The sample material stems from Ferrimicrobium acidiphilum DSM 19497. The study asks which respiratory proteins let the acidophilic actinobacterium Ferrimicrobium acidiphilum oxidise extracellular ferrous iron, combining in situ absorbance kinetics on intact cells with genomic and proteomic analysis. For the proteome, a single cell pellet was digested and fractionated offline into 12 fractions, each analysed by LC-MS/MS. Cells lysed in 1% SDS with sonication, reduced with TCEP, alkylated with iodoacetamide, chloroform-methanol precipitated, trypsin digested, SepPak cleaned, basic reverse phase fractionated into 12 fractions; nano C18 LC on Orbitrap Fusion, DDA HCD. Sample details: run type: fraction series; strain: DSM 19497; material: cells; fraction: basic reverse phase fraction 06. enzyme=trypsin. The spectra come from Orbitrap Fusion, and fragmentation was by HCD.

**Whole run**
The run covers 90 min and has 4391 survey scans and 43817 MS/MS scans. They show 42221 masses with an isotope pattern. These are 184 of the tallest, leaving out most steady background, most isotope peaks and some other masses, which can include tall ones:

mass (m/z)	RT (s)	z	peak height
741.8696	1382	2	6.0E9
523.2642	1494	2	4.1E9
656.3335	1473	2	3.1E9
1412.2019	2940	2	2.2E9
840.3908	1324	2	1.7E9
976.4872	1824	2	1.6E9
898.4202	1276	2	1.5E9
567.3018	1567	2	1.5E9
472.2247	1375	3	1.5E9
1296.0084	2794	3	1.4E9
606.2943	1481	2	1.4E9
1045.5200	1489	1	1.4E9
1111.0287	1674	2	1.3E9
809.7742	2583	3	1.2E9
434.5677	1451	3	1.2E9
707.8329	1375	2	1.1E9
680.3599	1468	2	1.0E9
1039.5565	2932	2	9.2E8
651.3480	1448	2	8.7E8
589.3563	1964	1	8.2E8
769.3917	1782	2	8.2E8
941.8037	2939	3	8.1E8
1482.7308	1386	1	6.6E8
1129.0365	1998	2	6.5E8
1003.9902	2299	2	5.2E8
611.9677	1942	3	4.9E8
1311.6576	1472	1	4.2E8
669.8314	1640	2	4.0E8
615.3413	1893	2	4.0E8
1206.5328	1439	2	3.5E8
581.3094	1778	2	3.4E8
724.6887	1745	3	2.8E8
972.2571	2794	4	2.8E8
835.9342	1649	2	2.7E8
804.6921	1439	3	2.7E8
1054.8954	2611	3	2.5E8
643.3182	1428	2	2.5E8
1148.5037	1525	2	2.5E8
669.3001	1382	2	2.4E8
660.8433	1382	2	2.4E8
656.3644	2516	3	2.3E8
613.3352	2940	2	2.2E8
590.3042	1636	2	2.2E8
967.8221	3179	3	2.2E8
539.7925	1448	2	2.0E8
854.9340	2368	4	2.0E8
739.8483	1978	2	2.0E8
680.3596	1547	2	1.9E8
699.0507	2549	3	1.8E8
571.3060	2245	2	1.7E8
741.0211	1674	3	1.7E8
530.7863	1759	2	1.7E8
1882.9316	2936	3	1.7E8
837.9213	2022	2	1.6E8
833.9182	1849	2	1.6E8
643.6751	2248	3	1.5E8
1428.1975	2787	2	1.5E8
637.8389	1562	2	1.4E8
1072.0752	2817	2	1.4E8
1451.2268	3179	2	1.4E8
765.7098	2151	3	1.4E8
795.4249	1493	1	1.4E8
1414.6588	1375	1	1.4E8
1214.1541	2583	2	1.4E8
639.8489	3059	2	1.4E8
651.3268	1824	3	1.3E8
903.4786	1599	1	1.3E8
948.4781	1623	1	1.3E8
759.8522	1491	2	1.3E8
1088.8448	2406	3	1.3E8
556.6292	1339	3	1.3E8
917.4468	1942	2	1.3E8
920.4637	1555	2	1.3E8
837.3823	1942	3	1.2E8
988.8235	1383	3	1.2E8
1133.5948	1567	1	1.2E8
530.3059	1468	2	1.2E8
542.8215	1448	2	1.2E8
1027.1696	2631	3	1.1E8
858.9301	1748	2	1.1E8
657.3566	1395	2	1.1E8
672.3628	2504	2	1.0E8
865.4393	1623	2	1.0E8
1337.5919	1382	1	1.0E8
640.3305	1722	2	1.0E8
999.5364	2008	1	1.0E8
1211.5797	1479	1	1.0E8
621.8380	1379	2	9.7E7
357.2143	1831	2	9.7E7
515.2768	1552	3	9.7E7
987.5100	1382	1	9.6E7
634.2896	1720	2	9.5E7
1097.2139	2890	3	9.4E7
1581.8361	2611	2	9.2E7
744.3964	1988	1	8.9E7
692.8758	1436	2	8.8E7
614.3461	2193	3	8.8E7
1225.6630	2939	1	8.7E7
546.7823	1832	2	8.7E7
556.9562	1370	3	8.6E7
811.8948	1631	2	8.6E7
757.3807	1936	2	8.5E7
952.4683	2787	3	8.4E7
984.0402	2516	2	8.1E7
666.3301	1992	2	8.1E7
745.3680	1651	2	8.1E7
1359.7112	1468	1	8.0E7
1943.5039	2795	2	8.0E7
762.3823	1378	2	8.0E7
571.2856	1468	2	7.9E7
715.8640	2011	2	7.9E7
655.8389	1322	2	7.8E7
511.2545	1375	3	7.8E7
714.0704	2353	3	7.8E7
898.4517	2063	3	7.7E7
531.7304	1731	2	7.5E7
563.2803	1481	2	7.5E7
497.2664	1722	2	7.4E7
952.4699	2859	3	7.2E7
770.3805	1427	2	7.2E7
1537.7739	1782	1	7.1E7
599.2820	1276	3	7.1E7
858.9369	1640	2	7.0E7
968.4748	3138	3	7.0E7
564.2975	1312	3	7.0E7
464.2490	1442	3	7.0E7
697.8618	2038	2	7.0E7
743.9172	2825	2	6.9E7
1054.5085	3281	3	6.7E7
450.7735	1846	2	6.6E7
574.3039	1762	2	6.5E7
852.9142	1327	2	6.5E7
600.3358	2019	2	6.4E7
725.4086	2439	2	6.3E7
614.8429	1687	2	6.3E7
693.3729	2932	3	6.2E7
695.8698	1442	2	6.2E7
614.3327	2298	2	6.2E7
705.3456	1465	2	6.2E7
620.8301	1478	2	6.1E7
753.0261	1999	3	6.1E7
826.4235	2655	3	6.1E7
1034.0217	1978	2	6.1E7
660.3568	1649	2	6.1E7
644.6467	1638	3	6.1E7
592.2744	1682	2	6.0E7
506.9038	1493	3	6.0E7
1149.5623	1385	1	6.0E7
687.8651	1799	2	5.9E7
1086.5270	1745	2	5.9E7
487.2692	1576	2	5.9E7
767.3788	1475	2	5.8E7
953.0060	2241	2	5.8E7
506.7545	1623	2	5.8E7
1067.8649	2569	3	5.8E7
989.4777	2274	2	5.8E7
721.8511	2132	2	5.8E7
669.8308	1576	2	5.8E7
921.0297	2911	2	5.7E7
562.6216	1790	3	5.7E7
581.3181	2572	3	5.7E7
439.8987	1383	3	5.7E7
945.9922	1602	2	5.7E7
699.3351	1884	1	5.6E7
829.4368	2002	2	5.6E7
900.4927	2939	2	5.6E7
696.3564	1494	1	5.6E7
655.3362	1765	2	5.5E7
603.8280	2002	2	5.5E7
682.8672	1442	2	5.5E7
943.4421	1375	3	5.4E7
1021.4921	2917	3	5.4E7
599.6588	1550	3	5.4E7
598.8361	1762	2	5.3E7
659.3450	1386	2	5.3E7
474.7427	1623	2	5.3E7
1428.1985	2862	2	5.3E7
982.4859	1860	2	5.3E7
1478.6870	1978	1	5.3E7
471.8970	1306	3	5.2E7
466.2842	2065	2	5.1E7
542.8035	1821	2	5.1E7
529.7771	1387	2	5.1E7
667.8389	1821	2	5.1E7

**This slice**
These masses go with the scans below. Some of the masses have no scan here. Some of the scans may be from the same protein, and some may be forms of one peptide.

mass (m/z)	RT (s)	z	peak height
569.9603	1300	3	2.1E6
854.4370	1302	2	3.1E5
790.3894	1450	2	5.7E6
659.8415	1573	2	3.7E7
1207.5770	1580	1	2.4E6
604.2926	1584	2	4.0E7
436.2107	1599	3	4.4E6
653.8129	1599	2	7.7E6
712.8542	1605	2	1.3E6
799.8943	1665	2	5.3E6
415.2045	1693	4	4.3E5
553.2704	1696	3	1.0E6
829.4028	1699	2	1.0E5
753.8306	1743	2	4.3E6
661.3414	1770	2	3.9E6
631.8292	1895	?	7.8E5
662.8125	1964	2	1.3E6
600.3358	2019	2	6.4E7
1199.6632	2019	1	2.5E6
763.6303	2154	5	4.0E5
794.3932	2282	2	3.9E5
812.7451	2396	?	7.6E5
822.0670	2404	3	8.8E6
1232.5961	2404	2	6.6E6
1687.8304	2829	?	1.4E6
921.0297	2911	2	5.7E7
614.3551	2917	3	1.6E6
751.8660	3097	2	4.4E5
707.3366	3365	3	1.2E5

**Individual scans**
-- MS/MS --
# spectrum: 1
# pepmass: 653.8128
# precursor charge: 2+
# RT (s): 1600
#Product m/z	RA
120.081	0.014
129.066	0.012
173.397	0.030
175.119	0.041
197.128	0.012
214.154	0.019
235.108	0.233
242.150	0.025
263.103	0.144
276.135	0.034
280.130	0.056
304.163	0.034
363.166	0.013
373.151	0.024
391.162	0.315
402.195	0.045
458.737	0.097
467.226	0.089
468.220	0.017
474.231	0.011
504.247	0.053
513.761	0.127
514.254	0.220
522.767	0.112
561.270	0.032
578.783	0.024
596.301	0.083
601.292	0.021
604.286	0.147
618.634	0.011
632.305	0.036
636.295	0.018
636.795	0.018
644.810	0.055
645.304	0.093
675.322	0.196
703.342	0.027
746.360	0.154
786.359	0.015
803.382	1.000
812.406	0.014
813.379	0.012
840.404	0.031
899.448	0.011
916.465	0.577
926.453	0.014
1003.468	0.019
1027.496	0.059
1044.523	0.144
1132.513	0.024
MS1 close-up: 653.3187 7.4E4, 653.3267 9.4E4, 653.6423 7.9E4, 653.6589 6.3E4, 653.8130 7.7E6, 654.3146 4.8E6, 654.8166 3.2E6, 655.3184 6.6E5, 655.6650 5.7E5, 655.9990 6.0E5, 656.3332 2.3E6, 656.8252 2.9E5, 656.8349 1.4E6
Sequence: DFQLGAAHYER (prob. 99%)
From: 3-isopropylmalate dehydrogenase (leuB, A0A0D8FWL2)
Assigned peaks:
mz,ion
175.119,y(1)
304.163,y(2)
467.226,y(3)
604.286,y(4)
675.322,y(5)
746.360,y(6)
803.382,y(7)
402.195,y(7)^2
916.465,y(8)
458.737,y(8)^2
1044.523,y(9)
522.767,y(9)^2
596.301,y(10)^2
263.103,b(2)
391.162,b(3)
504.247,b(4)
561.270,b(5)
632.305,b(6)
703.342,b(7)
840.404,b(8)
1003.468,b(9)
1132.513,b(10)
786.359,y(7)-NH3
899.448,y(8)-NH3
1027.496,y(9)-NH3
513.761,y(9)-H2O^2
514.254,y(9)-NH3^2
373.151,b(3)-H2O
235.108,a(2)
363.166,a(3)
812.406,a(8)
644.810,p-H2O^2
645.304,p-NH3^2
129.066,GA internal
214.154,QL-CO internal
242.150,QL internal
276.135,FQ internal
120.081,imm F

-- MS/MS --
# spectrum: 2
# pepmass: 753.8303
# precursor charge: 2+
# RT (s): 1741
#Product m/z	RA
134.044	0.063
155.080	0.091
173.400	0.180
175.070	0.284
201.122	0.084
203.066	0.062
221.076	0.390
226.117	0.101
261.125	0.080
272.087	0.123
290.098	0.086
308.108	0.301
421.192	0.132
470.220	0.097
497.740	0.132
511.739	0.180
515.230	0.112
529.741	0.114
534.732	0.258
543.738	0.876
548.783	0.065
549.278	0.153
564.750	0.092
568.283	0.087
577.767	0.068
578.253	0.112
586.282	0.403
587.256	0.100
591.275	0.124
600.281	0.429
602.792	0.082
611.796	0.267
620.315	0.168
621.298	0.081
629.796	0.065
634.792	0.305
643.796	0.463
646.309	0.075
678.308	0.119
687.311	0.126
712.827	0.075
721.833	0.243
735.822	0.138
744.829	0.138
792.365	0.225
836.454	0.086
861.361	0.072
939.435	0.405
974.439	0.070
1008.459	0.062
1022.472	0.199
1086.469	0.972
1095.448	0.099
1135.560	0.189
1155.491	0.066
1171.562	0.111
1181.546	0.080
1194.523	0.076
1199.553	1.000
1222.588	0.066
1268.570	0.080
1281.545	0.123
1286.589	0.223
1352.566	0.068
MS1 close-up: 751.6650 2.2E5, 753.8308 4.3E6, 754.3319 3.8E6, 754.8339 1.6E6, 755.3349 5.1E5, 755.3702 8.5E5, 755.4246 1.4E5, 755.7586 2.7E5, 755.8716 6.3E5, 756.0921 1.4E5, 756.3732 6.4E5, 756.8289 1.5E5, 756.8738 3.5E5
Sequence: GPASVHAGDFM[Oxidation]LSSD (prob. 99%)
From: DNA-directed RNA polymerase subunit alpha (rpoA, A0A0D8FWV2)
Assigned peaks:
mz,ion
134.044,y(1)
221.076,y(2)
308.108,y(3)
421.192,y(4)
1095.448,y(10)
1194.523,y(11)
1281.545,y(12)
1352.566,y(13)
155.080,b(2)
226.117,b(3)
549.278,b(6)
620.315,b(7)
792.365,b(9)
939.435,b(10)
470.220,b(10)^2
1086.469,b(11)
543.738,b(11)^2
1199.553,b(12)
600.281,b(12)^2
1286.589,b(13)
643.796,b(13)^2
687.311,b(14)^2
203.066,y(2)-H2O
290.098,y(3)-H2O
1022.472,b(11)-CH4SO
534.732,b(11)-H2O^2
1135.560,b(12)-CH4SO
1181.546,b(12)-H2O
591.275,b(12)-H2O^2
1222.588,b(13)-CH4SO
1268.570,b(13)-H2O
634.792,b(13)-H2O^2
678.308,b(14)-H2O^2
1171.562,a(12)
721.833,p-CH4SO^2
744.829,p-H2O^2
175.070,SS internal
201.122,LS internal
261.125,M[Oxidation]L internal

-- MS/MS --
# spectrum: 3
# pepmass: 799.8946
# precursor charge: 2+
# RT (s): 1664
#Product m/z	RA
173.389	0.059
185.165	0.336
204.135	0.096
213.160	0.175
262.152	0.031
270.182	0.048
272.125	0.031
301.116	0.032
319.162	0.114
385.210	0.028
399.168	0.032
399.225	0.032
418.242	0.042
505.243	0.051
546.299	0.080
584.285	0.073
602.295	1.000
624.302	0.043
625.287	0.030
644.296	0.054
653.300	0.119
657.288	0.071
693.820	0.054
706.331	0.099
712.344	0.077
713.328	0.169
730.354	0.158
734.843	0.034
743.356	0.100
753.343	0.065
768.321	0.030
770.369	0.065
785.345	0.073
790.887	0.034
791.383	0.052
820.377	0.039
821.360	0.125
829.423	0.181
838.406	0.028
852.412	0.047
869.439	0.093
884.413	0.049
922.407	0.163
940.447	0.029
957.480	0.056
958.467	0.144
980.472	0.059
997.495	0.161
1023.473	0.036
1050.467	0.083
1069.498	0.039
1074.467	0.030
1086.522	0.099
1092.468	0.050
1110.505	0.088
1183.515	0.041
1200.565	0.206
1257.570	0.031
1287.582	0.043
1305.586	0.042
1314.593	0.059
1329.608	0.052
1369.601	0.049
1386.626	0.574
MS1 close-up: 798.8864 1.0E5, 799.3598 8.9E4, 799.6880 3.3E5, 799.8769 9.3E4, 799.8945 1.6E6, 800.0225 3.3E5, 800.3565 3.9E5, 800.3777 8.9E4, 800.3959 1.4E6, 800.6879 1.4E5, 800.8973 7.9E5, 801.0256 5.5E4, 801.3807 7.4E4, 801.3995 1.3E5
Sequence: IVGENQ[Deamidated]QVQPWDGK (prob. 55%); else IVGENQQ[Deamidated]VQPWDGK (prob. 45%)
From: Long-chain-fatty-acid--CoA ligase (FEAC_23600, A0A0D8FRX7)
Assigned peaks for the first candidate:
mz,ion
204.135,y(2)
319.162,y(3)
505.243,y(4)
602.295,y(5)
730.354,y(6)
829.423,y(7)
957.480,y(8)
1086.522,y(9)
1200.565,y(10)
1329.608,y(11)
1386.626,y(12)
693.820,y(12)^2
743.356,y(13)^2
213.160,b(2)
270.182,b(3)
399.225,b(4)
770.369,b(7)
869.439,b(8)
997.495,b(9)
584.285,y(5)-H2O
712.344,y(6)-H2O
713.328,y(6)-NH3
940.447,y(8)-NH3
1069.498,y(9)-NH3
1369.601,y(12)-NH3
734.843,y(13)-NH3^2
624.302,b(6)-H2O
625.287,b(6)-NH3
753.343,b(7)-NH3
852.412,b(8)-NH3
980.472,b(9)-NH3
185.165,a(2)
790.887,p-H2O^2
791.383,p-NH3^2
301.116,GEN internal
399.168,PWD internal

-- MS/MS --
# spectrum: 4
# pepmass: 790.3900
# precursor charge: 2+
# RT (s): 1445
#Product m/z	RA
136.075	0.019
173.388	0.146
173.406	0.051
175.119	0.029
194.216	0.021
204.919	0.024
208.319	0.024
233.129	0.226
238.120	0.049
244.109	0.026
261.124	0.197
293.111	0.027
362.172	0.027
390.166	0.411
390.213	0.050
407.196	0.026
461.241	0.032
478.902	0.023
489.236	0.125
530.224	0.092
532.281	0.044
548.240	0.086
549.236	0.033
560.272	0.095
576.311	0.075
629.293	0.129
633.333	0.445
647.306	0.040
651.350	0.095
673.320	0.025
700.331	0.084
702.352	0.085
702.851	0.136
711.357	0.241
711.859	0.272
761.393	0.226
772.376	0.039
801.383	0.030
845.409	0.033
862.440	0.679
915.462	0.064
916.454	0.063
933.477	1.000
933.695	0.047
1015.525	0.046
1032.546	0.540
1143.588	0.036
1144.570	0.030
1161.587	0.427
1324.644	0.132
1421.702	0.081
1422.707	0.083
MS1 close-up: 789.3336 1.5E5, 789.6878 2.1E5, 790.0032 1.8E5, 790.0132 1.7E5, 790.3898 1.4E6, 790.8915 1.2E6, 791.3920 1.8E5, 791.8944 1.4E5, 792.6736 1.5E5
Sequence: GTPYEVATQGSVNTR (prob. 99%)
From: 3-isopropylmalate dehydrogenase (leuB, A0A0D8FWL2)
Assigned peaks:
mz,ion
175.119,y(1)
390.213,y(3)
576.311,y(5)
633.333,y(6)
761.393,y(7)
862.440,y(8)
933.477,y(9)
1032.546,y(10)
1161.587,y(11)
1324.644,y(12)
1421.702,y(13)
711.357,y(13)^2
548.240,b(5)
647.306,b(6)
845.409,y(8)-NH3
915.462,y(9)-H2O
916.454,y(9)-NH3
1015.525,y(10)-NH3
1143.588,y(11)-H2O
1144.570,y(11)-NH3
702.352,y(13)-H2O^2
238.120,b(3)-H2O
530.224,b(5)-H2O
629.293,b(6)-H2O
700.331,b(7)-H2O
801.383,b(8)-H2O
233.129,PY-CO internal
261.124,PY internal
362.172,TPY internal
390.166,PYE internal
489.236,PYEV internal
560.272,PYEVA internal
136.075,imm Y
702.851,y(13)-H2O^2 isotope
711.859,y(13)^2 isotope
1422.707,y(13) isotope

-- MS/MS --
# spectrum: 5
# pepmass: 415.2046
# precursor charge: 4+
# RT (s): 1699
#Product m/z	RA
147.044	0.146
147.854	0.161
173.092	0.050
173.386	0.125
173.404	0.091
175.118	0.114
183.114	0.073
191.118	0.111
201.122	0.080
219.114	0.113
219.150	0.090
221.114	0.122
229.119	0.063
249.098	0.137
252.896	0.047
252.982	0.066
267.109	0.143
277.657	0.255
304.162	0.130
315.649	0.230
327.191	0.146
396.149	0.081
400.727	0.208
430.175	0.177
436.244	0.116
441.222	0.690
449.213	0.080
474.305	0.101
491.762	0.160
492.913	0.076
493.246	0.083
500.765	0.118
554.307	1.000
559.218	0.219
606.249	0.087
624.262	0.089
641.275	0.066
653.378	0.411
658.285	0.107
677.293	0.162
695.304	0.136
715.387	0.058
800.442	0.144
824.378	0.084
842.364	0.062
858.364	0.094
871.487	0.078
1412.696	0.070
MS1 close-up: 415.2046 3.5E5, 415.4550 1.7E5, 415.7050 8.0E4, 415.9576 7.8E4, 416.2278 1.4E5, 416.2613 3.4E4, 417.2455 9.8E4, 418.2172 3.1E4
Sequence: YEHEVEAFVLHER (prob. 99%)
From: Zeta-carotene-forming phytoene desaturase (carA2, A0A0D8FYS7)
Assigned peaks:
mz,ion
175.118,y(1)
304.162,y(2)
441.222,y(3)
221.114,y(3)^2
554.307,y(4)
277.657,y(4)^2
653.378,y(5)
327.191,y(5)^2
800.442,y(6)
400.727,y(6)^2
871.487,y(7)
436.244,y(7)^2
500.765,y(8)^2
430.175,b(3)
559.218,b(4)
658.285,b(5)
858.364,b(7)
491.762,y(8)-H2O^2
191.118,AF-CO internal
219.114,AF internal
229.119,EV internal
249.098,EH-H2O internal
267.109,EH internal
396.149,EHE internal

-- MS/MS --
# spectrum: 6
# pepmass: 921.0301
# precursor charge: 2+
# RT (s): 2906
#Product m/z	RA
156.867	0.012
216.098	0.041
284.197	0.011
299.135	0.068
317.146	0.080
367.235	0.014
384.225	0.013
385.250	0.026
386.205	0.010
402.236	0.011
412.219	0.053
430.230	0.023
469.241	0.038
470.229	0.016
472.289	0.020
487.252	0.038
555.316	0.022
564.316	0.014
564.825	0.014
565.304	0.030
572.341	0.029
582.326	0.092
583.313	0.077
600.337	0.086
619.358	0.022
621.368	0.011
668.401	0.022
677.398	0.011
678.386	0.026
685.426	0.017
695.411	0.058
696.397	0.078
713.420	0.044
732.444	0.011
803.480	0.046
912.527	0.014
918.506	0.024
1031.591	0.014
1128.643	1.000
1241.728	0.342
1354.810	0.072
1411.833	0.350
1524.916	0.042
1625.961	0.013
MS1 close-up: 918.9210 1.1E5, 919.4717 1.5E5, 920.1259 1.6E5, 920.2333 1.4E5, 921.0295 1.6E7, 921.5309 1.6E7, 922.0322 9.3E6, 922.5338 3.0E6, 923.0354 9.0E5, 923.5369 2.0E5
Sequence: TNTIGIIPIDAIFSPIR (prob. 99%)
From: DNA-directed RNA polymerase subunit alpha (rpoA, A0A0D8FWV2)
Assigned peaks:
mz,ion
472.289,y(4)
619.358,y(5)
732.444,y(6)
803.480,y(7)
918.506,y(8)
1031.591,y(9)
1128.643,y(10)
564.825,y(10)^2
1241.728,y(11)
621.368,y(11)^2
1354.810,y(12)
1411.833,y(13)
1524.916,y(14)
1625.961,y(15)
216.098,b(2)
317.146,b(3)
430.230,b(4)
487.252,b(5)
600.337,b(6)
713.420,b(7)
299.135,b(3)-H2O
412.219,b(4)-H2O
469.241,b(5)-H2O
470.229,b(5)-NH3
582.326,b(6)-H2O
583.313,b(6)-NH3
695.411,b(7)-H2O
696.397,b(7)-NH3
402.236,a(4)
572.341,a(6)
685.426,a(7)
912.527,p-NH3^2
284.197,IGI internal
386.205,NTIG internal

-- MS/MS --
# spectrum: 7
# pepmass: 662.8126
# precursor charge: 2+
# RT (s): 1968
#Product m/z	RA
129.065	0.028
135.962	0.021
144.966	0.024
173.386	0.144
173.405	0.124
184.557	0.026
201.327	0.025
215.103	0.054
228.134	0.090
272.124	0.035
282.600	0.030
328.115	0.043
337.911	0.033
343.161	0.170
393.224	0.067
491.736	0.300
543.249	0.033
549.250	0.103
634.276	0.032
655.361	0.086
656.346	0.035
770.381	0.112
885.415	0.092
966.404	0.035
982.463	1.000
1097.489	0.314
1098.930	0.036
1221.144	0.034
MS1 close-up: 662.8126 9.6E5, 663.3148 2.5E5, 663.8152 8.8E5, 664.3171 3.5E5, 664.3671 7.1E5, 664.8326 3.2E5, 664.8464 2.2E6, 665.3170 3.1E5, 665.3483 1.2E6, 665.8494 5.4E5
Sequence: AGVDPDDYVAFR (prob. 99%)
From: Zeta-carotene-forming phytoene desaturase (carA2, A0A0D8FYS7)
Assigned peaks:
mz,ion
393.224,y(3)
655.361,y(5)
770.381,y(6)
885.415,y(7)
982.463,y(8)
491.736,y(8)^2
1097.489,y(9)
549.250,y(9)^2
129.065,b(2)
228.134,b(3)
343.161,b(4)
215.103,VD internal
272.124,GVD internal
328.115,DPD internal

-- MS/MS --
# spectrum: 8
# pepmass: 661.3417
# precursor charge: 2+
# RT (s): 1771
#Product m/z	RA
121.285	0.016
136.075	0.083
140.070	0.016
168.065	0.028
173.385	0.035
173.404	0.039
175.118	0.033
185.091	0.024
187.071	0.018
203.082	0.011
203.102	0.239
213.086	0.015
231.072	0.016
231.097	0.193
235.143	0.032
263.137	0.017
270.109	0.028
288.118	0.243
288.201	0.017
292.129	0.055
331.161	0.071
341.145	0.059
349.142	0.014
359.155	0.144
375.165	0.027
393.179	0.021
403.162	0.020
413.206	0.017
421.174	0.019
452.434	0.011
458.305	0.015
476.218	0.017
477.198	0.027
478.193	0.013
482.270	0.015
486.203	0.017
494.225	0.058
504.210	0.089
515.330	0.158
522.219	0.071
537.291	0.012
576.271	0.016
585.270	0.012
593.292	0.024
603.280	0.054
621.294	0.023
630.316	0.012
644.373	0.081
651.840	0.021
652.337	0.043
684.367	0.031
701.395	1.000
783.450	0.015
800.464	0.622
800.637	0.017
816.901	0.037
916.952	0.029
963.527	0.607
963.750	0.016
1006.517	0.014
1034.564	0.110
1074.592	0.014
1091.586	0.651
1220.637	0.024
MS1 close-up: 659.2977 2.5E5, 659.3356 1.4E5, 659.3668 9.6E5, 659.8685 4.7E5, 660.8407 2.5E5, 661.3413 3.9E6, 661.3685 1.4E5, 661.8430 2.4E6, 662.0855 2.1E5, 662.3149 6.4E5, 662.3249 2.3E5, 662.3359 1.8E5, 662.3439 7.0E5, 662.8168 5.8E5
Sequence: TEGAYVGEGGLLR (prob. 99%)
From: 3-isopropylmalate dehydrogenase (leuB, A0A0D8FWL2)
Assigned peaks:
mz,ion
175.118,y(1)
288.201,y(2)
458.305,y(4)
515.330,y(5)
644.373,y(6)
701.395,y(7)
800.464,y(8)
963.527,y(9)
482.270,y(9)^2
1034.564,y(10)
1091.586,y(11)
1220.637,y(12)
231.097,b(2)
288.118,b(3)
359.155,b(4)
522.219,b(5)
621.294,b(6)
684.367,y(7)-NH3
783.450,y(8)-NH3
537.291,y(11)-H2O^2
213.086,b(2)-H2O
270.109,b(3)-H2O
341.145,b(4)-H2O
504.210,b(5)-H2O
603.280,b(6)-H2O
203.102,a(2)
331.161,a(4)
494.225,a(5)
593.292,a(6)
652.337,p-H2O^2
187.071,EG internal
235.143,YV-CO internal
263.137,YV internal
292.129,GAY internal
421.174,EGAY internal
136.075,imm Y

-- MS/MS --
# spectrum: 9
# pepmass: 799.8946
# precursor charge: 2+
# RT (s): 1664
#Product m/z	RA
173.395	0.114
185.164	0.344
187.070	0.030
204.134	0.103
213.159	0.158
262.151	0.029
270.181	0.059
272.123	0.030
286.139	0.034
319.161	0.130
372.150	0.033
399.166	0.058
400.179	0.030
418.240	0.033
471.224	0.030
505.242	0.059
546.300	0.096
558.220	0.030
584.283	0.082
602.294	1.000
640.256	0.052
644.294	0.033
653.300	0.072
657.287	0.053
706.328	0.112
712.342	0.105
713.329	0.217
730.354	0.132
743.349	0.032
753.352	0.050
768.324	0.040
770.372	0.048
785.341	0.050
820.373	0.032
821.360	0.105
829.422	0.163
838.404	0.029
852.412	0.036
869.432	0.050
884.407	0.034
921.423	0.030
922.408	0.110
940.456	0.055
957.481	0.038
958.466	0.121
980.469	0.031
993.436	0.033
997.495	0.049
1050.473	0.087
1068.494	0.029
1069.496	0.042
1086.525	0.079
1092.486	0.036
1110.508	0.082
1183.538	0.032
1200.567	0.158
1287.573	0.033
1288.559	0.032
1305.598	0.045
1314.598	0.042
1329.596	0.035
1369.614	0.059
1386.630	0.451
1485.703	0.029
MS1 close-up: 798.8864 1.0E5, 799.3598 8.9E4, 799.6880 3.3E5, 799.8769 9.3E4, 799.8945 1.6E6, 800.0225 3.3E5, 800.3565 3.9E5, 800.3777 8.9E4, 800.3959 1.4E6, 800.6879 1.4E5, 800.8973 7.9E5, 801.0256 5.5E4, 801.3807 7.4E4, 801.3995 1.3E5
Sequence: IVGENQQ[Deamidated]VQPWDGK (prob. 80%); else IVGENQ[Deamidated]QVQPWDGK (prob. 15%)
From: Long-chain-fatty-acid--CoA ligase (FEAC_23600, A0A0D8FRX7)
Assigned peaks for the first candidate:
mz,ion
204.134,y(2)
319.161,y(3)
505.242,y(4)
602.294,y(5)
730.354,y(6)
829.422,y(7)
958.466,y(8)
1086.525,y(9)
1200.567,y(10)
1329.596,y(11)
1386.630,y(12)
1485.703,y(13)
743.349,y(13)^2
213.159,b(2)
270.181,b(3)
770.372,b(7)
869.432,b(8)
997.495,b(9)
584.283,y(5)-H2O
712.342,y(6)-H2O
713.329,y(6)-NH3
940.456,y(8)-H2O
471.224,y(8)-NH3^2
1069.496,y(9)-NH3
1183.538,y(10)-NH3
1369.614,y(12)-NH3
753.352,b(7)-NH3
852.412,b(8)-NH3
980.469,b(9)-NH3
185.164,a(2)
187.070,GE internal
286.139,VGE internal
372.150,ENQ internal
399.166,PWD internal

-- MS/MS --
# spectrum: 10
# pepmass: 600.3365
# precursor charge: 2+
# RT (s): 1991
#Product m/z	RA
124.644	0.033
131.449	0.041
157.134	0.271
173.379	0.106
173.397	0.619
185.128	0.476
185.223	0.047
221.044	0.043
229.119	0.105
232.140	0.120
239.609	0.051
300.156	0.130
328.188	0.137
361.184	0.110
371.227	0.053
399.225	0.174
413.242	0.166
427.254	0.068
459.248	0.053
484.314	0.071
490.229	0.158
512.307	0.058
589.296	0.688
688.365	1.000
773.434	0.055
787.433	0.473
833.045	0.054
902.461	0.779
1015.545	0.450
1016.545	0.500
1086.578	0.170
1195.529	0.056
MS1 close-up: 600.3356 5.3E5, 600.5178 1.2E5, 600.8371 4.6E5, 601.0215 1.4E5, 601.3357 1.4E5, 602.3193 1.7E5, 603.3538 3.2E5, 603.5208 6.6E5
Sequence: LALDVVVEQ[Deamidated]GR (prob. 99%)
From: DNA-directed RNA polymerase subunit alpha (rpoA, A0A0D8FWV2)
Assigned peaks:
mz,ion
232.140,y(2)
361.184,y(3)
490.229,y(4)
589.296,y(5)
688.365,y(6)
787.433,y(7)
902.461,y(8)
1015.545,y(9)
1086.578,y(10)
185.128,b(2)
413.242,b(4)
512.307,b(5)
157.134,a(2)
484.314,a(5)
229.119,LD internal
300.156,ALD internal
328.188,LDV internal
399.225,ALDV internal
427.254,LDVV internal
1016.545,y(9) isotope

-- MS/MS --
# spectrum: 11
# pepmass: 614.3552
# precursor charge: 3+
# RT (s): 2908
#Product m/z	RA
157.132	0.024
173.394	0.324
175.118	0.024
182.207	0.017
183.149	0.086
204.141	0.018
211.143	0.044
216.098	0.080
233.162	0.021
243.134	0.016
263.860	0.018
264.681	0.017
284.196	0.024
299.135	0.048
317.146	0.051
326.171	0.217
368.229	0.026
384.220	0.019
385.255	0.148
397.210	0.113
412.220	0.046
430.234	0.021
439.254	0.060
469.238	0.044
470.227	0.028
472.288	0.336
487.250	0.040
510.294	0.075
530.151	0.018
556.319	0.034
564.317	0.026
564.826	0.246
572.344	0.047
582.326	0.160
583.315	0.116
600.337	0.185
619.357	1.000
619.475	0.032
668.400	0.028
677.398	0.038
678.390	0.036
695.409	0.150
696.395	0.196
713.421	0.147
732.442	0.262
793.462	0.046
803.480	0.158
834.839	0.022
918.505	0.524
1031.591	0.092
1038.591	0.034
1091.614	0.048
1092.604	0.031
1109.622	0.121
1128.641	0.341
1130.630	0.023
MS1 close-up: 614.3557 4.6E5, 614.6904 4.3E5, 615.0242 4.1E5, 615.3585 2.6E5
The same neutral mass as scan 6, at another charge and at about the same time. Shared peaks include that scan's y(4), y(5), y(6), y(7), y(8), y(9), y(10) and y(10)^2.
Sequence: TNTIGIIPIDAIFSPIR (prob. 99%)
From: DNA-directed RNA polymerase subunit alpha (rpoA, A0A0D8FWV2)
Assigned peaks:
mz,ion
175.118,y(1)
385.255,y(3)
472.288,y(4)
619.357,y(5)
732.442,y(6)
803.480,y(7)
918.505,y(8)
1031.591,y(9)
1128.641,y(10)
564.826,y(10)^2
216.098,b(2)
317.146,b(3)
430.234,b(4)
487.250,b(5)
600.337,b(6)
713.421,b(7)
1038.591,b(10)
1109.622,b(11)
368.229,y(3)-NH3
299.135,b(3)-H2O
412.220,b(4)-H2O
469.238,b(5)-H2O
470.227,b(5)-NH3
582.326,b(6)-H2O
583.315,b(6)-NH3
695.409,b(7)-H2O
696.395,b(7)-NH3
1091.614,b(11)-H2O
1092.604,b(11)-NH3
572.344,a(6)
183.149,IP-CO internal
211.143,IP internal
284.196,IGI internal
326.171,PID internal
397.210,PIDA internal
439.254,IPID internal
510.294,PIDAI internal

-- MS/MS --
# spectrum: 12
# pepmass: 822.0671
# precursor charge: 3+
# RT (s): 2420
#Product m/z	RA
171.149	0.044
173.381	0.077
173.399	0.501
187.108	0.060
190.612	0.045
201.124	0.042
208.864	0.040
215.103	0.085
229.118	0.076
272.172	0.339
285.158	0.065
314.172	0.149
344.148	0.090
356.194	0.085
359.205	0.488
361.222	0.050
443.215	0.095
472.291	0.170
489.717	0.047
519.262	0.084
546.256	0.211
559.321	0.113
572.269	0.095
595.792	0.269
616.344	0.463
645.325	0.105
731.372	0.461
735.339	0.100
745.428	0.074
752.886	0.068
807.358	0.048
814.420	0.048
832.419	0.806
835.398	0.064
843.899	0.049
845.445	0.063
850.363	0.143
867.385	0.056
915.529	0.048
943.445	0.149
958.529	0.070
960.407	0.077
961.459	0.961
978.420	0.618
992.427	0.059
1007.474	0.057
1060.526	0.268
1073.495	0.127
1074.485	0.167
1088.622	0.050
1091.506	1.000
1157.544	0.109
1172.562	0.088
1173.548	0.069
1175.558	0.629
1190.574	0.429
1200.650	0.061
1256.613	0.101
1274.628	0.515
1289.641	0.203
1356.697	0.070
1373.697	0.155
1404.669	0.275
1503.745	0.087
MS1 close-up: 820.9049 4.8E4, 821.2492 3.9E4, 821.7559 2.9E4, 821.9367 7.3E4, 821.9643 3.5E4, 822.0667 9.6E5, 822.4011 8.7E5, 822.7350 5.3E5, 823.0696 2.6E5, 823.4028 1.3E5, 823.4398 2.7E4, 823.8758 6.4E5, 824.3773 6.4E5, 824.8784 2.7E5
Sequence: VGQATDYDQIVVDVETDGSLSPR (prob. 99%)
From: DNA-directed RNA polymerase subunit alpha (rpoA, A0A0D8FWV2)
Assigned peaks:
mz,ion
272.172,y(2)
359.205,y(3)
472.291,y(4)
559.321,y(5)
616.344,y(6)
731.372,y(7)
832.419,y(8)
961.459,y(9)
1060.526,y(10)
1175.558,y(11)
1274.628,y(12)
1373.697,y(13)
285.158,b(3)
356.194,b(4)
572.269,b(6)
735.339,b(7)
850.363,b(8)
978.420,b(9)
1091.506,b(10)
1190.574,b(11)
1289.641,b(12)
1404.669,b(13)
1503.745,b(14)
943.445,y(9)-H2O
1157.544,y(11)-H2O
1256.613,y(12)-H2O
960.407,b(9)-H2O
1073.495,b(10)-H2O
1074.485,b(10)-NH3
1172.562,b(11)-H2O
1173.548,b(11)-NH3
187.108,VD-CO internal
201.124,SL internal
215.103,VD internal
229.118,VE internal
314.172,VVD internal
344.148,DVE internal
443.215,VDVE internal

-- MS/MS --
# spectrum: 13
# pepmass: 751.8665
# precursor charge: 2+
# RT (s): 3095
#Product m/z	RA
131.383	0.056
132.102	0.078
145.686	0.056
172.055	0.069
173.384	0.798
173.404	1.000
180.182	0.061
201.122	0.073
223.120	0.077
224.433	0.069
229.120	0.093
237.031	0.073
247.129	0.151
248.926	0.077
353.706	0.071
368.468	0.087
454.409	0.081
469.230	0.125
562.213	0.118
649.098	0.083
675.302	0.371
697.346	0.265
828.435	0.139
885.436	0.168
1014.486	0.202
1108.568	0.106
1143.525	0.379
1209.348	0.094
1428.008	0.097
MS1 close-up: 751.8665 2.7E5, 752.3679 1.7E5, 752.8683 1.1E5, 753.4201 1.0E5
Sequence: SPDFDLPIEELDL (prob. 99%)
From: DNA-directed RNA polymerase subunit alpha (rpoA, A0A0D8FWV2)
Assigned peaks:
mz,ion
132.102,y(1)
247.129,y(2)
828.435,y(7)
562.213,b(5)
675.302,b(6)
885.436,b(8)
1014.486,b(9)
1143.525,b(10)
229.120,y(2)-H2O
469.230,PIEE internal
697.346,PIEELD internal

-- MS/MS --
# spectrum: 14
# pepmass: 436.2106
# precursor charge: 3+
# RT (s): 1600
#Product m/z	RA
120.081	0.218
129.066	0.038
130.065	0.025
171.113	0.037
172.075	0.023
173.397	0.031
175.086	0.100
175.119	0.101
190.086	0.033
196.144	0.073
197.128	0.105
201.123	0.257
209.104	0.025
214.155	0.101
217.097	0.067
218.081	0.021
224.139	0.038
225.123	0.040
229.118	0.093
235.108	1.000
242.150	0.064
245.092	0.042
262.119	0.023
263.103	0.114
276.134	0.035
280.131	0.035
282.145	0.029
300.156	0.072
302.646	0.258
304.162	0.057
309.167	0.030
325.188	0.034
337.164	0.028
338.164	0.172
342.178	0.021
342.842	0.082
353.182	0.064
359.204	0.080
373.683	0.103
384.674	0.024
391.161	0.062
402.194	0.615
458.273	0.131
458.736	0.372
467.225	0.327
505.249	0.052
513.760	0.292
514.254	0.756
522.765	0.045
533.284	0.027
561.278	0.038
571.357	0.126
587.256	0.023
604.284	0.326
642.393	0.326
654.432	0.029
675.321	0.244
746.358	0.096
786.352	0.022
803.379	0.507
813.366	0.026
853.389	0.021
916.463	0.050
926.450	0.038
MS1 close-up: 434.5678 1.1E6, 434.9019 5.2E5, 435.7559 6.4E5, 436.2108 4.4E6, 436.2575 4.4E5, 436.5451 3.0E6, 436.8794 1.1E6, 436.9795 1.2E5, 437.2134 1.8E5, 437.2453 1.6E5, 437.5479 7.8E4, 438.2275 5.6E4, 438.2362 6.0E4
Same neutral mass as scan 1, in a different charge state and at about the same time. Recurring here: that scan's y(4), y(5), y(6), y(7), y(7)^2, y(8), y(8)^2 and y(9)^2.
Sequence: DFQLGAAHYER (prob. 99%)
From: 3-isopropylmalate dehydrogenase (leuB, A0A0D8FWL2)
Assigned peaks:
mz,ion
175.119,y(1)
304.162,y(2)
467.225,y(3)
604.284,y(4)
302.646,y(4)^2
675.321,y(5)
338.164,y(5)^2
746.358,y(6)
373.683,y(6)^2
803.379,y(7)
402.194,y(7)^2
916.463,y(8)
458.736,y(8)^2
522.765,y(9)^2
263.103,b(2)
391.161,b(3)
587.256,y(4)-NH3
786.352,y(7)-NH3
513.760,y(9)-H2O^2
514.254,y(9)-NH3^2
245.092,b(2)-H2O
235.108,a(2)
129.066,GA internal
171.113,LG internal
209.104,AH internal
214.155,QL-CO internal
242.150,QL internal
276.134,FQ internal
337.164,GAAH internal
120.081,imm F

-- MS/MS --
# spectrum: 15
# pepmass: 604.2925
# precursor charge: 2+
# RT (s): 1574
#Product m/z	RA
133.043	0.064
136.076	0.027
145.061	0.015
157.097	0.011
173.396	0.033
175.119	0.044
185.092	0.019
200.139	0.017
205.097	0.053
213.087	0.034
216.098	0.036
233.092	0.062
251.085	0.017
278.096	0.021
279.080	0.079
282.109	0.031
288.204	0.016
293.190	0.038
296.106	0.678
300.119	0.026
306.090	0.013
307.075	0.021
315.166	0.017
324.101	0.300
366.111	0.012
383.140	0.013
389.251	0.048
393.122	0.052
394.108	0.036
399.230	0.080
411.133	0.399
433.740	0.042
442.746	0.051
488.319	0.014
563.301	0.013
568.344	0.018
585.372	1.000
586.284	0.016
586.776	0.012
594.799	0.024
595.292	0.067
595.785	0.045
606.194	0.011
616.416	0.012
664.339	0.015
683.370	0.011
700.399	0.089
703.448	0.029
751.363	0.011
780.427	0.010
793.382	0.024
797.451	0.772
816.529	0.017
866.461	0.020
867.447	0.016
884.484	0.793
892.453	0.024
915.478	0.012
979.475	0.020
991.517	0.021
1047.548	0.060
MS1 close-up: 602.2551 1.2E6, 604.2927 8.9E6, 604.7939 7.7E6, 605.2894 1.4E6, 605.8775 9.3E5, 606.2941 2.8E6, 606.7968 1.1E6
Sequence: C[Carbamidomethyl]YSPDPVTIR (prob. 99%)
From: DNA-directed RNA polymerase subunit alpha (rpoA, A0A0D8FWV2)
Assigned peaks:
mz,ion
175.119,y(1)
288.204,y(2)
389.251,y(3)
488.319,y(4)
585.372,y(5)
293.190,y(5)^2
700.399,y(6)
797.451,y(7)
399.230,y(7)^2
884.484,y(8)
442.746,y(8)^2
1047.548,y(9)
324.101,b(2)
411.133,b(3)
568.344,y(5)-NH3
683.370,y(6)-NH3
780.427,y(7)-NH3
433.740,y(8)-H2O^2
306.090,b(2)-H2O
393.122,b(3)-H2O
133.043,a(1)
296.106,a(2)
383.140,a(3)
595.292,p-H2O^2
595.785,p-NH3^2
157.097,SP-CO internal
185.092,SP internal
213.087,PD internal
282.109,SPD-H2O internal
300.119,SPD internal
136.076,imm Y

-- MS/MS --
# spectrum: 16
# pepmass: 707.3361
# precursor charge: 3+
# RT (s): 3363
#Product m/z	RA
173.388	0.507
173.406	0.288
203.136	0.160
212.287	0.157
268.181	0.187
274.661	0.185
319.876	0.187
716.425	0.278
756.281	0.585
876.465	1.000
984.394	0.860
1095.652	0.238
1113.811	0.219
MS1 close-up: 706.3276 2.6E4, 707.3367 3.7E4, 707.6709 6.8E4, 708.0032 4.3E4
Sequence: HAMDDWIDFLC[Carbamidomethyl]TILVDR (prob. 90%)
From: HTH-type transcriptional repressor KstR2 (kstR21, A0A0D8FVG8)
Assigned peaks:
mz,ion
716.425,y(6)
876.465,y(7)
756.281,b(6)
984.394,b(8)

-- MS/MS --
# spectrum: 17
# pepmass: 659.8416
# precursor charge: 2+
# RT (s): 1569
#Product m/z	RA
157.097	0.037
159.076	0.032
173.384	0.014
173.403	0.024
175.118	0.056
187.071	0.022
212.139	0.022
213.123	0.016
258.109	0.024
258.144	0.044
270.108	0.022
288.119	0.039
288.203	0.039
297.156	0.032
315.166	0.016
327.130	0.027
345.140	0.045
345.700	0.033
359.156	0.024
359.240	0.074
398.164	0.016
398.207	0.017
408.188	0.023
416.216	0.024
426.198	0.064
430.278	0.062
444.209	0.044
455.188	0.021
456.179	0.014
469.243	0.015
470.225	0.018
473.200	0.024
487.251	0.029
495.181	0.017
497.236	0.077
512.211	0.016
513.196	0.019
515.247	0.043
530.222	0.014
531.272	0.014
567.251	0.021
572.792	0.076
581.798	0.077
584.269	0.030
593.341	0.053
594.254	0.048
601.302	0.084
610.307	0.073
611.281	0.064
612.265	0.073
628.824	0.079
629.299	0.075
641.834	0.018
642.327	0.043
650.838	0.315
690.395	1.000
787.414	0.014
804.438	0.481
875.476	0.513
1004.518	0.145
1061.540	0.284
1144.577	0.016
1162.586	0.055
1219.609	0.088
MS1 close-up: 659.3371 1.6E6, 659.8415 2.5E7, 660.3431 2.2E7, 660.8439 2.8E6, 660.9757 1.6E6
Sequence: VGTGEANPYAAIR (prob. 99%)
From: 3-isopropylmalate dehydrogenase (leuB, A0A0D8FWL2)
Assigned peaks:
mz,ion
175.118,y(1)
288.203,y(2)
359.240,y(3)
430.278,y(4)
593.341,y(5)
690.395,y(6)
345.700,y(6)^2
804.438,y(7)
875.476,y(8)
1004.518,y(9)
1061.540,y(10)
531.272,y(10)^2
1162.586,y(11)
581.798,y(11)^2
1219.609,y(12)
610.307,y(12)^2
157.097,b(2)
258.144,b(3)
315.166,b(4)
444.209,b(5)
515.247,b(6)
787.414,y(7)-NH3
572.792,y(11)-H2O^2
601.302,y(12)-H2O^2
297.156,b(4)-H2O
426.198,b(5)-H2O
497.236,b(6)-H2O
611.281,b(7)-H2O
612.265,b(7)-NH3
416.216,a(5)
487.251,a(6)
650.838,p-H2O^2
159.076,GT internal
187.071,GE internal
258.109,GEA internal
270.108,TGE-H2O internal
288.119,TGE internal
345.140,GTGE internal
359.156,TGEA internal

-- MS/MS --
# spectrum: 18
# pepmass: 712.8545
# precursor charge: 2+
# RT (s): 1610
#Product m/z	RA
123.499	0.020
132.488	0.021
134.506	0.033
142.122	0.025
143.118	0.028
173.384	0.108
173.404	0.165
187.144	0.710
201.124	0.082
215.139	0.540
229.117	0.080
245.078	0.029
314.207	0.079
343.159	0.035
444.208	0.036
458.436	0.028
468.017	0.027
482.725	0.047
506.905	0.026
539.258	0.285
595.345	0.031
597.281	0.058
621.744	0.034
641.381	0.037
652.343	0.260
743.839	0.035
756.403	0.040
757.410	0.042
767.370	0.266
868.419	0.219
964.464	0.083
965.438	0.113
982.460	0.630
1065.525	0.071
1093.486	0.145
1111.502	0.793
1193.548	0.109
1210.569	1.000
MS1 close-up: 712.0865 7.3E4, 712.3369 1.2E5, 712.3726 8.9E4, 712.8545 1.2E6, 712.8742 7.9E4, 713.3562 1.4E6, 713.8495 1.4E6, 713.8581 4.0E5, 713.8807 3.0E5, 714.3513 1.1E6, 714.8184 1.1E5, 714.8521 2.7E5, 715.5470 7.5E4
Sequence: TIVENTDLGSGYR (prob. 99%)
From: Transcription-repair-coupling factor (mfd, A0A0D8FXS6)
Assigned peaks:
mz,ion
539.258,y(5)
652.343,y(6)
767.370,y(7)
868.419,y(8)
982.460,y(9)
1111.502,y(10)
1210.569,y(11)
215.139,b(2)
314.207,b(3)
965.438,y(9)-NH3
482.725,y(9)-H2O^2
1093.486,y(10)-H2O
1193.548,y(11)-NH3
597.281,y(11)-NH3^2
187.144,a(2)
201.124,VE-CO internal
229.117,VE internal
343.159,VEN internal
444.208,VENT internal

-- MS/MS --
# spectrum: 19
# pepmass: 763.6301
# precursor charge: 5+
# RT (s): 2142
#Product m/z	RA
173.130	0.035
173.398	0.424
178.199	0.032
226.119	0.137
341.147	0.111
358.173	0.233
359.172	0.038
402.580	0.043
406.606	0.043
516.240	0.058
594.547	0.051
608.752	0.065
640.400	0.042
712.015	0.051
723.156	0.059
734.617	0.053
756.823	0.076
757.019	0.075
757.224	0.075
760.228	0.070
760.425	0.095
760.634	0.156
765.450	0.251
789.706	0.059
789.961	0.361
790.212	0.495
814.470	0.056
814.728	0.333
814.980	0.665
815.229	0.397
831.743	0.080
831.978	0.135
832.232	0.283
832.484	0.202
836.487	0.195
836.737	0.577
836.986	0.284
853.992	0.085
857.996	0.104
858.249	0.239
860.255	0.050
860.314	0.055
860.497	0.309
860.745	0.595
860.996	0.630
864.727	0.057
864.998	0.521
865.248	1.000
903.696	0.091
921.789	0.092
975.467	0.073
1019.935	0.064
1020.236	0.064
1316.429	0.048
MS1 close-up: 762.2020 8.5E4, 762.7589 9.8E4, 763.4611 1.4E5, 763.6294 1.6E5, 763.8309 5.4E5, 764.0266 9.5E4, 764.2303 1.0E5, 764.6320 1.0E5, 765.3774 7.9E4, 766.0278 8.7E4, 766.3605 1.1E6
Sequence: no peptide assigned

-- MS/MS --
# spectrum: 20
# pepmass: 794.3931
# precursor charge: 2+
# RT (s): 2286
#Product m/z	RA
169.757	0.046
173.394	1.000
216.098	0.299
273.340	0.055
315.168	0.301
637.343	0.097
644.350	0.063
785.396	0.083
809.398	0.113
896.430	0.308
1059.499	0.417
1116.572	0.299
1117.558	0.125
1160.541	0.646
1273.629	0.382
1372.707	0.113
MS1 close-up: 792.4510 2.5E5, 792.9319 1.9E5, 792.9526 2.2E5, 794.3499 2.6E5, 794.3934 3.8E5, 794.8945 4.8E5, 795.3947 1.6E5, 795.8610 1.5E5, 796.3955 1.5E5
Sequence: TNVLTYSGDLWYR (prob. 99%)
From: 3-isopropylmalate dehydrogenase (leuB, A0A0D8FWL2)
Assigned peaks:
mz,ion
637.343,y(4)
809.398,y(6)
896.430,y(7)
1059.499,y(8)
1160.541,y(9)
1273.629,y(10)
1372.707,y(11)
216.098,b(2)
315.168,b(3)
785.396,p-H2O^2

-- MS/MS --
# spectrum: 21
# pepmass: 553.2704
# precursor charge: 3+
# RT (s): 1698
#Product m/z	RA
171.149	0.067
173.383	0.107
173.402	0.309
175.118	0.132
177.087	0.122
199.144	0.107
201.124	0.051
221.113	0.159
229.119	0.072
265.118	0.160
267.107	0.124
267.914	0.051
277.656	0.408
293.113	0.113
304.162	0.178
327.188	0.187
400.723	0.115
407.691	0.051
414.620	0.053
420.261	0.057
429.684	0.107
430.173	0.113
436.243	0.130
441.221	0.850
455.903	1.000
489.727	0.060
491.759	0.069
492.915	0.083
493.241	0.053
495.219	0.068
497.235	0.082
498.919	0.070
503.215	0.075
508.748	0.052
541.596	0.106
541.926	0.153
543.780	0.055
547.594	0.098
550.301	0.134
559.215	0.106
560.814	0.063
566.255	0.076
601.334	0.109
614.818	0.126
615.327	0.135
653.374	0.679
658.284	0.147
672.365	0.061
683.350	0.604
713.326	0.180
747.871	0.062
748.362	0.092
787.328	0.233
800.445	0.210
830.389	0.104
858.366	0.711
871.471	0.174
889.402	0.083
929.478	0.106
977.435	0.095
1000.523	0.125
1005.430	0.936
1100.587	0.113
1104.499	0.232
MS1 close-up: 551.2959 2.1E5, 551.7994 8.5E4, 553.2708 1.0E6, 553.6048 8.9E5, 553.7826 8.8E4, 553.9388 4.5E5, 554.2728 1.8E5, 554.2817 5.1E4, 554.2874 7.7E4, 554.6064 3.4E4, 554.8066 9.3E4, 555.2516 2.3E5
Same neutral mass as scan 5, at another charge and at about the same time. Shared peaks include that scan's y(3)^2, y(4)^2, y(5), y(5)^2, y(6), y(6)^2, y(7) and y(7)^2.
Sequence: YEHEVEAFVLHER (prob. 99%)
From: Zeta-carotene-forming phytoene desaturase (carA2, A0A0D8FYS7)
Assigned peaks:
mz,ion
175.118,y(1)
304.162,y(2)
441.221,y(3)
221.113,y(3)^2
277.656,y(4)^2
653.374,y(5)
327.188,y(5)^2
800.445,y(6)
400.723,y(6)^2
871.471,y(7)
436.243,y(7)^2
1000.523,y(8)
550.301,y(9)^2
614.818,y(10)^2
683.350,y(11)^2
455.903,y(11)^3
747.871,y(12)^2
498.919,y(12)^3
293.113,b(2)
430.173,b(3)
559.215,b(4)
658.284,b(5)
787.328,b(6)
858.366,b(7)
429.684,b(7)^2
1005.430,b(8)
503.215,b(8)^2
1104.499,b(9)
491.759,y(8)-H2O^2
265.118,a(2)
977.435,a(8)
547.594,p-NH3^3
201.124,EV-CO internal
229.119,EV internal
267.107,EH internal
495.219,EHEV internal

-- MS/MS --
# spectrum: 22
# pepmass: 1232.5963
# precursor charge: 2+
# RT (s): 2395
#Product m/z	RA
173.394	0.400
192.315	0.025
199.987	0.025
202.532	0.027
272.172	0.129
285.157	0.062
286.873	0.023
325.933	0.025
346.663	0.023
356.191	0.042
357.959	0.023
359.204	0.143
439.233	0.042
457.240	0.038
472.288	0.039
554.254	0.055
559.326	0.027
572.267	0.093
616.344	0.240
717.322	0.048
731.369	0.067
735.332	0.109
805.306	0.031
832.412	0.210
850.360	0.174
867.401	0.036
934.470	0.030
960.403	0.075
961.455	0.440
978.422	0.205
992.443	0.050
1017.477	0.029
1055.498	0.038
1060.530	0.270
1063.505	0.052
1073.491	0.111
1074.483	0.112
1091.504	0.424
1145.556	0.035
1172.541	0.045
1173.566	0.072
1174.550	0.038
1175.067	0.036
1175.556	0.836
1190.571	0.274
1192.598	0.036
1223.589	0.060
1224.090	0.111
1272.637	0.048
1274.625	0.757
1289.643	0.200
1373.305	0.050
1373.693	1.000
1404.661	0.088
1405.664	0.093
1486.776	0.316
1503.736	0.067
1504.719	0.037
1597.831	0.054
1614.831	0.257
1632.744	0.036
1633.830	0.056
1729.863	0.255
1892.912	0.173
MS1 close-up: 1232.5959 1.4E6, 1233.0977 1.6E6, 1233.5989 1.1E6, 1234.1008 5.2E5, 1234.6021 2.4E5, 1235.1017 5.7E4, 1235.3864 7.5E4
Same neutral mass as scan 12, at another charge and at about the same time. Shared peaks include that scan's y(6), y(7), y(8), y(9), y(10), y(11), y(12) and y(13).
Sequence: VGQATDYDQIVVDVETDGSLSPR (prob. 99%)
From: DNA-directed RNA polymerase subunit alpha (rpoA, A0A0D8FWV2)
Assigned peaks:
mz,ion
272.172,y(2)
359.204,y(3)
472.288,y(4)
559.326,y(5)
616.344,y(6)
731.369,y(7)
832.412,y(8)
961.455,y(9)
1060.530,y(10)
1175.556,y(11)
1274.625,y(12)
1373.693,y(13)
1486.776,y(14)
1614.831,y(15)
1729.863,y(16)
1892.912,y(17)
285.157,b(3)
356.191,b(4)
457.240,b(5)
572.267,b(6)
735.332,b(7)
850.360,b(8)
978.422,b(9)
1091.504,b(10)
1190.571,b(11)
1289.643,b(12)
1404.661,b(13)
1503.736,b(14)
1145.556,y(21)-H2O^2
1174.550,y(22)-NH3^2
439.233,b(5)-H2O
554.254,b(6)-H2O
717.322,b(7)-H2O
960.403,b(9)-H2O
1073.491,b(10)-H2O
1074.483,b(10)-NH3
1063.505,a(10)
1223.589,p-H2O^2
1224.090,p-NH3^2
1405.664,b(13) isotope

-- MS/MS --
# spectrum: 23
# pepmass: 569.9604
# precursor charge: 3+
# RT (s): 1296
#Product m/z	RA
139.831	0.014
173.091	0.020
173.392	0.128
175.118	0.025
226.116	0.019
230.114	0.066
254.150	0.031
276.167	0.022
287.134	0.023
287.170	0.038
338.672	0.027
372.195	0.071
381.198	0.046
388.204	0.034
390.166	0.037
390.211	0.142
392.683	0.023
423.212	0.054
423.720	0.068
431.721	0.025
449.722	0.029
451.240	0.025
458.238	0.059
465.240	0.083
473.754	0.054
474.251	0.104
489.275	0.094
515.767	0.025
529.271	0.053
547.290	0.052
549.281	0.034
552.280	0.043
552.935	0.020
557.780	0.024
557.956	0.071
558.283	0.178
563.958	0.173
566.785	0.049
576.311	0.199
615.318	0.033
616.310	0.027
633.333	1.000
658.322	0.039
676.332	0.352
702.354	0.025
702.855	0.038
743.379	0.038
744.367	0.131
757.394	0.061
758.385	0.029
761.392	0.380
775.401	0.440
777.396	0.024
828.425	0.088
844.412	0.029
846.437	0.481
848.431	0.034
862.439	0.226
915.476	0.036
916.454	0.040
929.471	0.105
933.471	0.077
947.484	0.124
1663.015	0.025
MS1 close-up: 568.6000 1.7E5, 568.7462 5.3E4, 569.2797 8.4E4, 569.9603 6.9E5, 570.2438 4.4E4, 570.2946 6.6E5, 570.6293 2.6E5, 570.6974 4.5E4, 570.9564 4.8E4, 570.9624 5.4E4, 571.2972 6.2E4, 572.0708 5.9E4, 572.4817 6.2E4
Relative to scan 4, this peptide measures about 128.09 Da heavier. Shared peaks include that scan's y(1), y(3), y(5), y(6), y(7), y(8) and y(9). Shifted by that mass: that scan's b(5) to 676.332 (b(6) here), b(6) to 775.401 (b(7) here).
Sequence: KGTPYEVATQGSVNTR (prob. 99%)
From: 3-isopropylmalate dehydrogenase (leuB, A0A0D8FWL2)
Assigned peaks:
mz,ion
175.118,y(1)
276.167,y(2)
390.211,y(3)
489.275,y(4)
576.311,y(5)
633.333,y(6)
761.392,y(7)
381.198,y(7)^2
862.439,y(8)
431.721,y(8)^2
933.471,y(9)
287.170,b(3)
547.290,b(5)
676.332,b(6)
338.672,b(6)^2
775.401,b(7)
388.204,b(7)^2
846.437,b(8)
423.720,b(8)^2
947.484,b(9)
474.251,b(9)^2
566.785,b(11)^2
372.195,y(3)-H2O
615.318,y(6)-H2O
616.310,y(6)-NH3
743.379,y(7)-H2O
744.367,y(7)-NH3
423.212,y(8)-NH3^2
915.476,y(9)-H2O
916.454,y(9)-NH3
458.238,y(9)-H2O^2
702.354,y(13)-H2O^2
658.322,b(6)-H2O
757.394,b(7)-H2O
828.425,b(8)-H2O
929.471,b(9)-H2O
465.240,b(9)-H2O^2
557.780,b(11)-H2O^2
563.958,p-H2O^3
173.091,AT internal
230.114,TQ internal
287.134,TQG internal
390.166,PYE internal
702.855,y(13)-H2O^2 isotope

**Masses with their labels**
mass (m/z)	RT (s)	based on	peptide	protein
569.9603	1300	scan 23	KGTPYEVATQGSVNTR	leuB
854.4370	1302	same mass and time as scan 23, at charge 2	KGTPYEVATQGSVNTR	leuB
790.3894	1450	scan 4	GTPYEVATQGSVNTR	leuB
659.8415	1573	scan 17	VGTGEANPYAAIR	leuB
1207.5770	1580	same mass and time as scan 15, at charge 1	C[Carbamidomethyl]YSPDPVTIR	rpoA
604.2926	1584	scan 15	C[Carbamidomethyl]YSPDPVTIR	rpoA
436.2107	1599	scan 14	DFQLGAAHYER	leuB
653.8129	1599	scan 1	DFQLGAAHYER	leuB
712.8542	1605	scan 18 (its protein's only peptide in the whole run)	TIVENTDLGSGYR	mfd (rests on one peptide)
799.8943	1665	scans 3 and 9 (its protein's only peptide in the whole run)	IVGENQQ[Deamidated]VQPWDGK (site uncertain)	Long-chain-fatty-acid--CoA ligase (A0A0D8FRX7) (rests on one peptide)
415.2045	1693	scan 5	YEHEVEAFVLHER	carA2
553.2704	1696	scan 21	YEHEVEAFVLHER	carA2
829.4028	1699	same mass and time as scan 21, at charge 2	YEHEVEAFVLHER	carA2
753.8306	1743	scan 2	GPASVHAGDFM[Oxidation]LSSD	rpoA
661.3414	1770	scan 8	TEGAYVGEGGLLR	leuB
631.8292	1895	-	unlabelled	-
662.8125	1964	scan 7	AGVDPDDYVAFR	carA2
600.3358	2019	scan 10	LALDVVVEQ[Deamidated]GR	rpoA
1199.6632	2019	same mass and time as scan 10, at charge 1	LALDVVVEQ[Deamidated]GR	rpoA
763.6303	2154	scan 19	unlabelled	-
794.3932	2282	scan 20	TNVLTYSGDLWYR	leuB
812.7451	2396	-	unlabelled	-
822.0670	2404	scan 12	VGQATDYDQIVVDVETDGSLSPR	rpoA
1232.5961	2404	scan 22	VGQATDYDQIVVDVETDGSLSPR	rpoA
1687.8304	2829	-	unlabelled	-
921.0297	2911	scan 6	TNTIGIIPIDAIFSPIR	rpoA
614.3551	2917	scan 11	TNTIGIIPIDAIFSPIR	rpoA
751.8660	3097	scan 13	SPDFDLPIEELDL	rpoA
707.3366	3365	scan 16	HAMDDWIDFLC[Carbamidomethyl]TILVDR	kstR21

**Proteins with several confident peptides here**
- Scans 1, 4, 8, 14, 17, 20 and 23: 6 peptides of 3-isopropylmalate dehydrogenase (leuB, A0A0D8FWL2). These scans cover residues 36-46, 128-156, 184-196 and 282-294 of its 339 residues.
- Scans 2, 6, 10, 11, 12, 13, 15 and 22: 6 peptides of DNA-directed RNA polymerase subunit alpha (rpoA, A0A0D8FWV2). These scans cover residues 88-97, 102-116, 135-145, 156-172, 183-205 and 244-256 of its 312 residues.
- Scans 5, 7 and 21: 2 peptides of Zeta-carotene-forming phytoene desaturase (carA2, A0A0D8FYS7). These scans cover residues 71-82 and 251-263 of its 495 residues.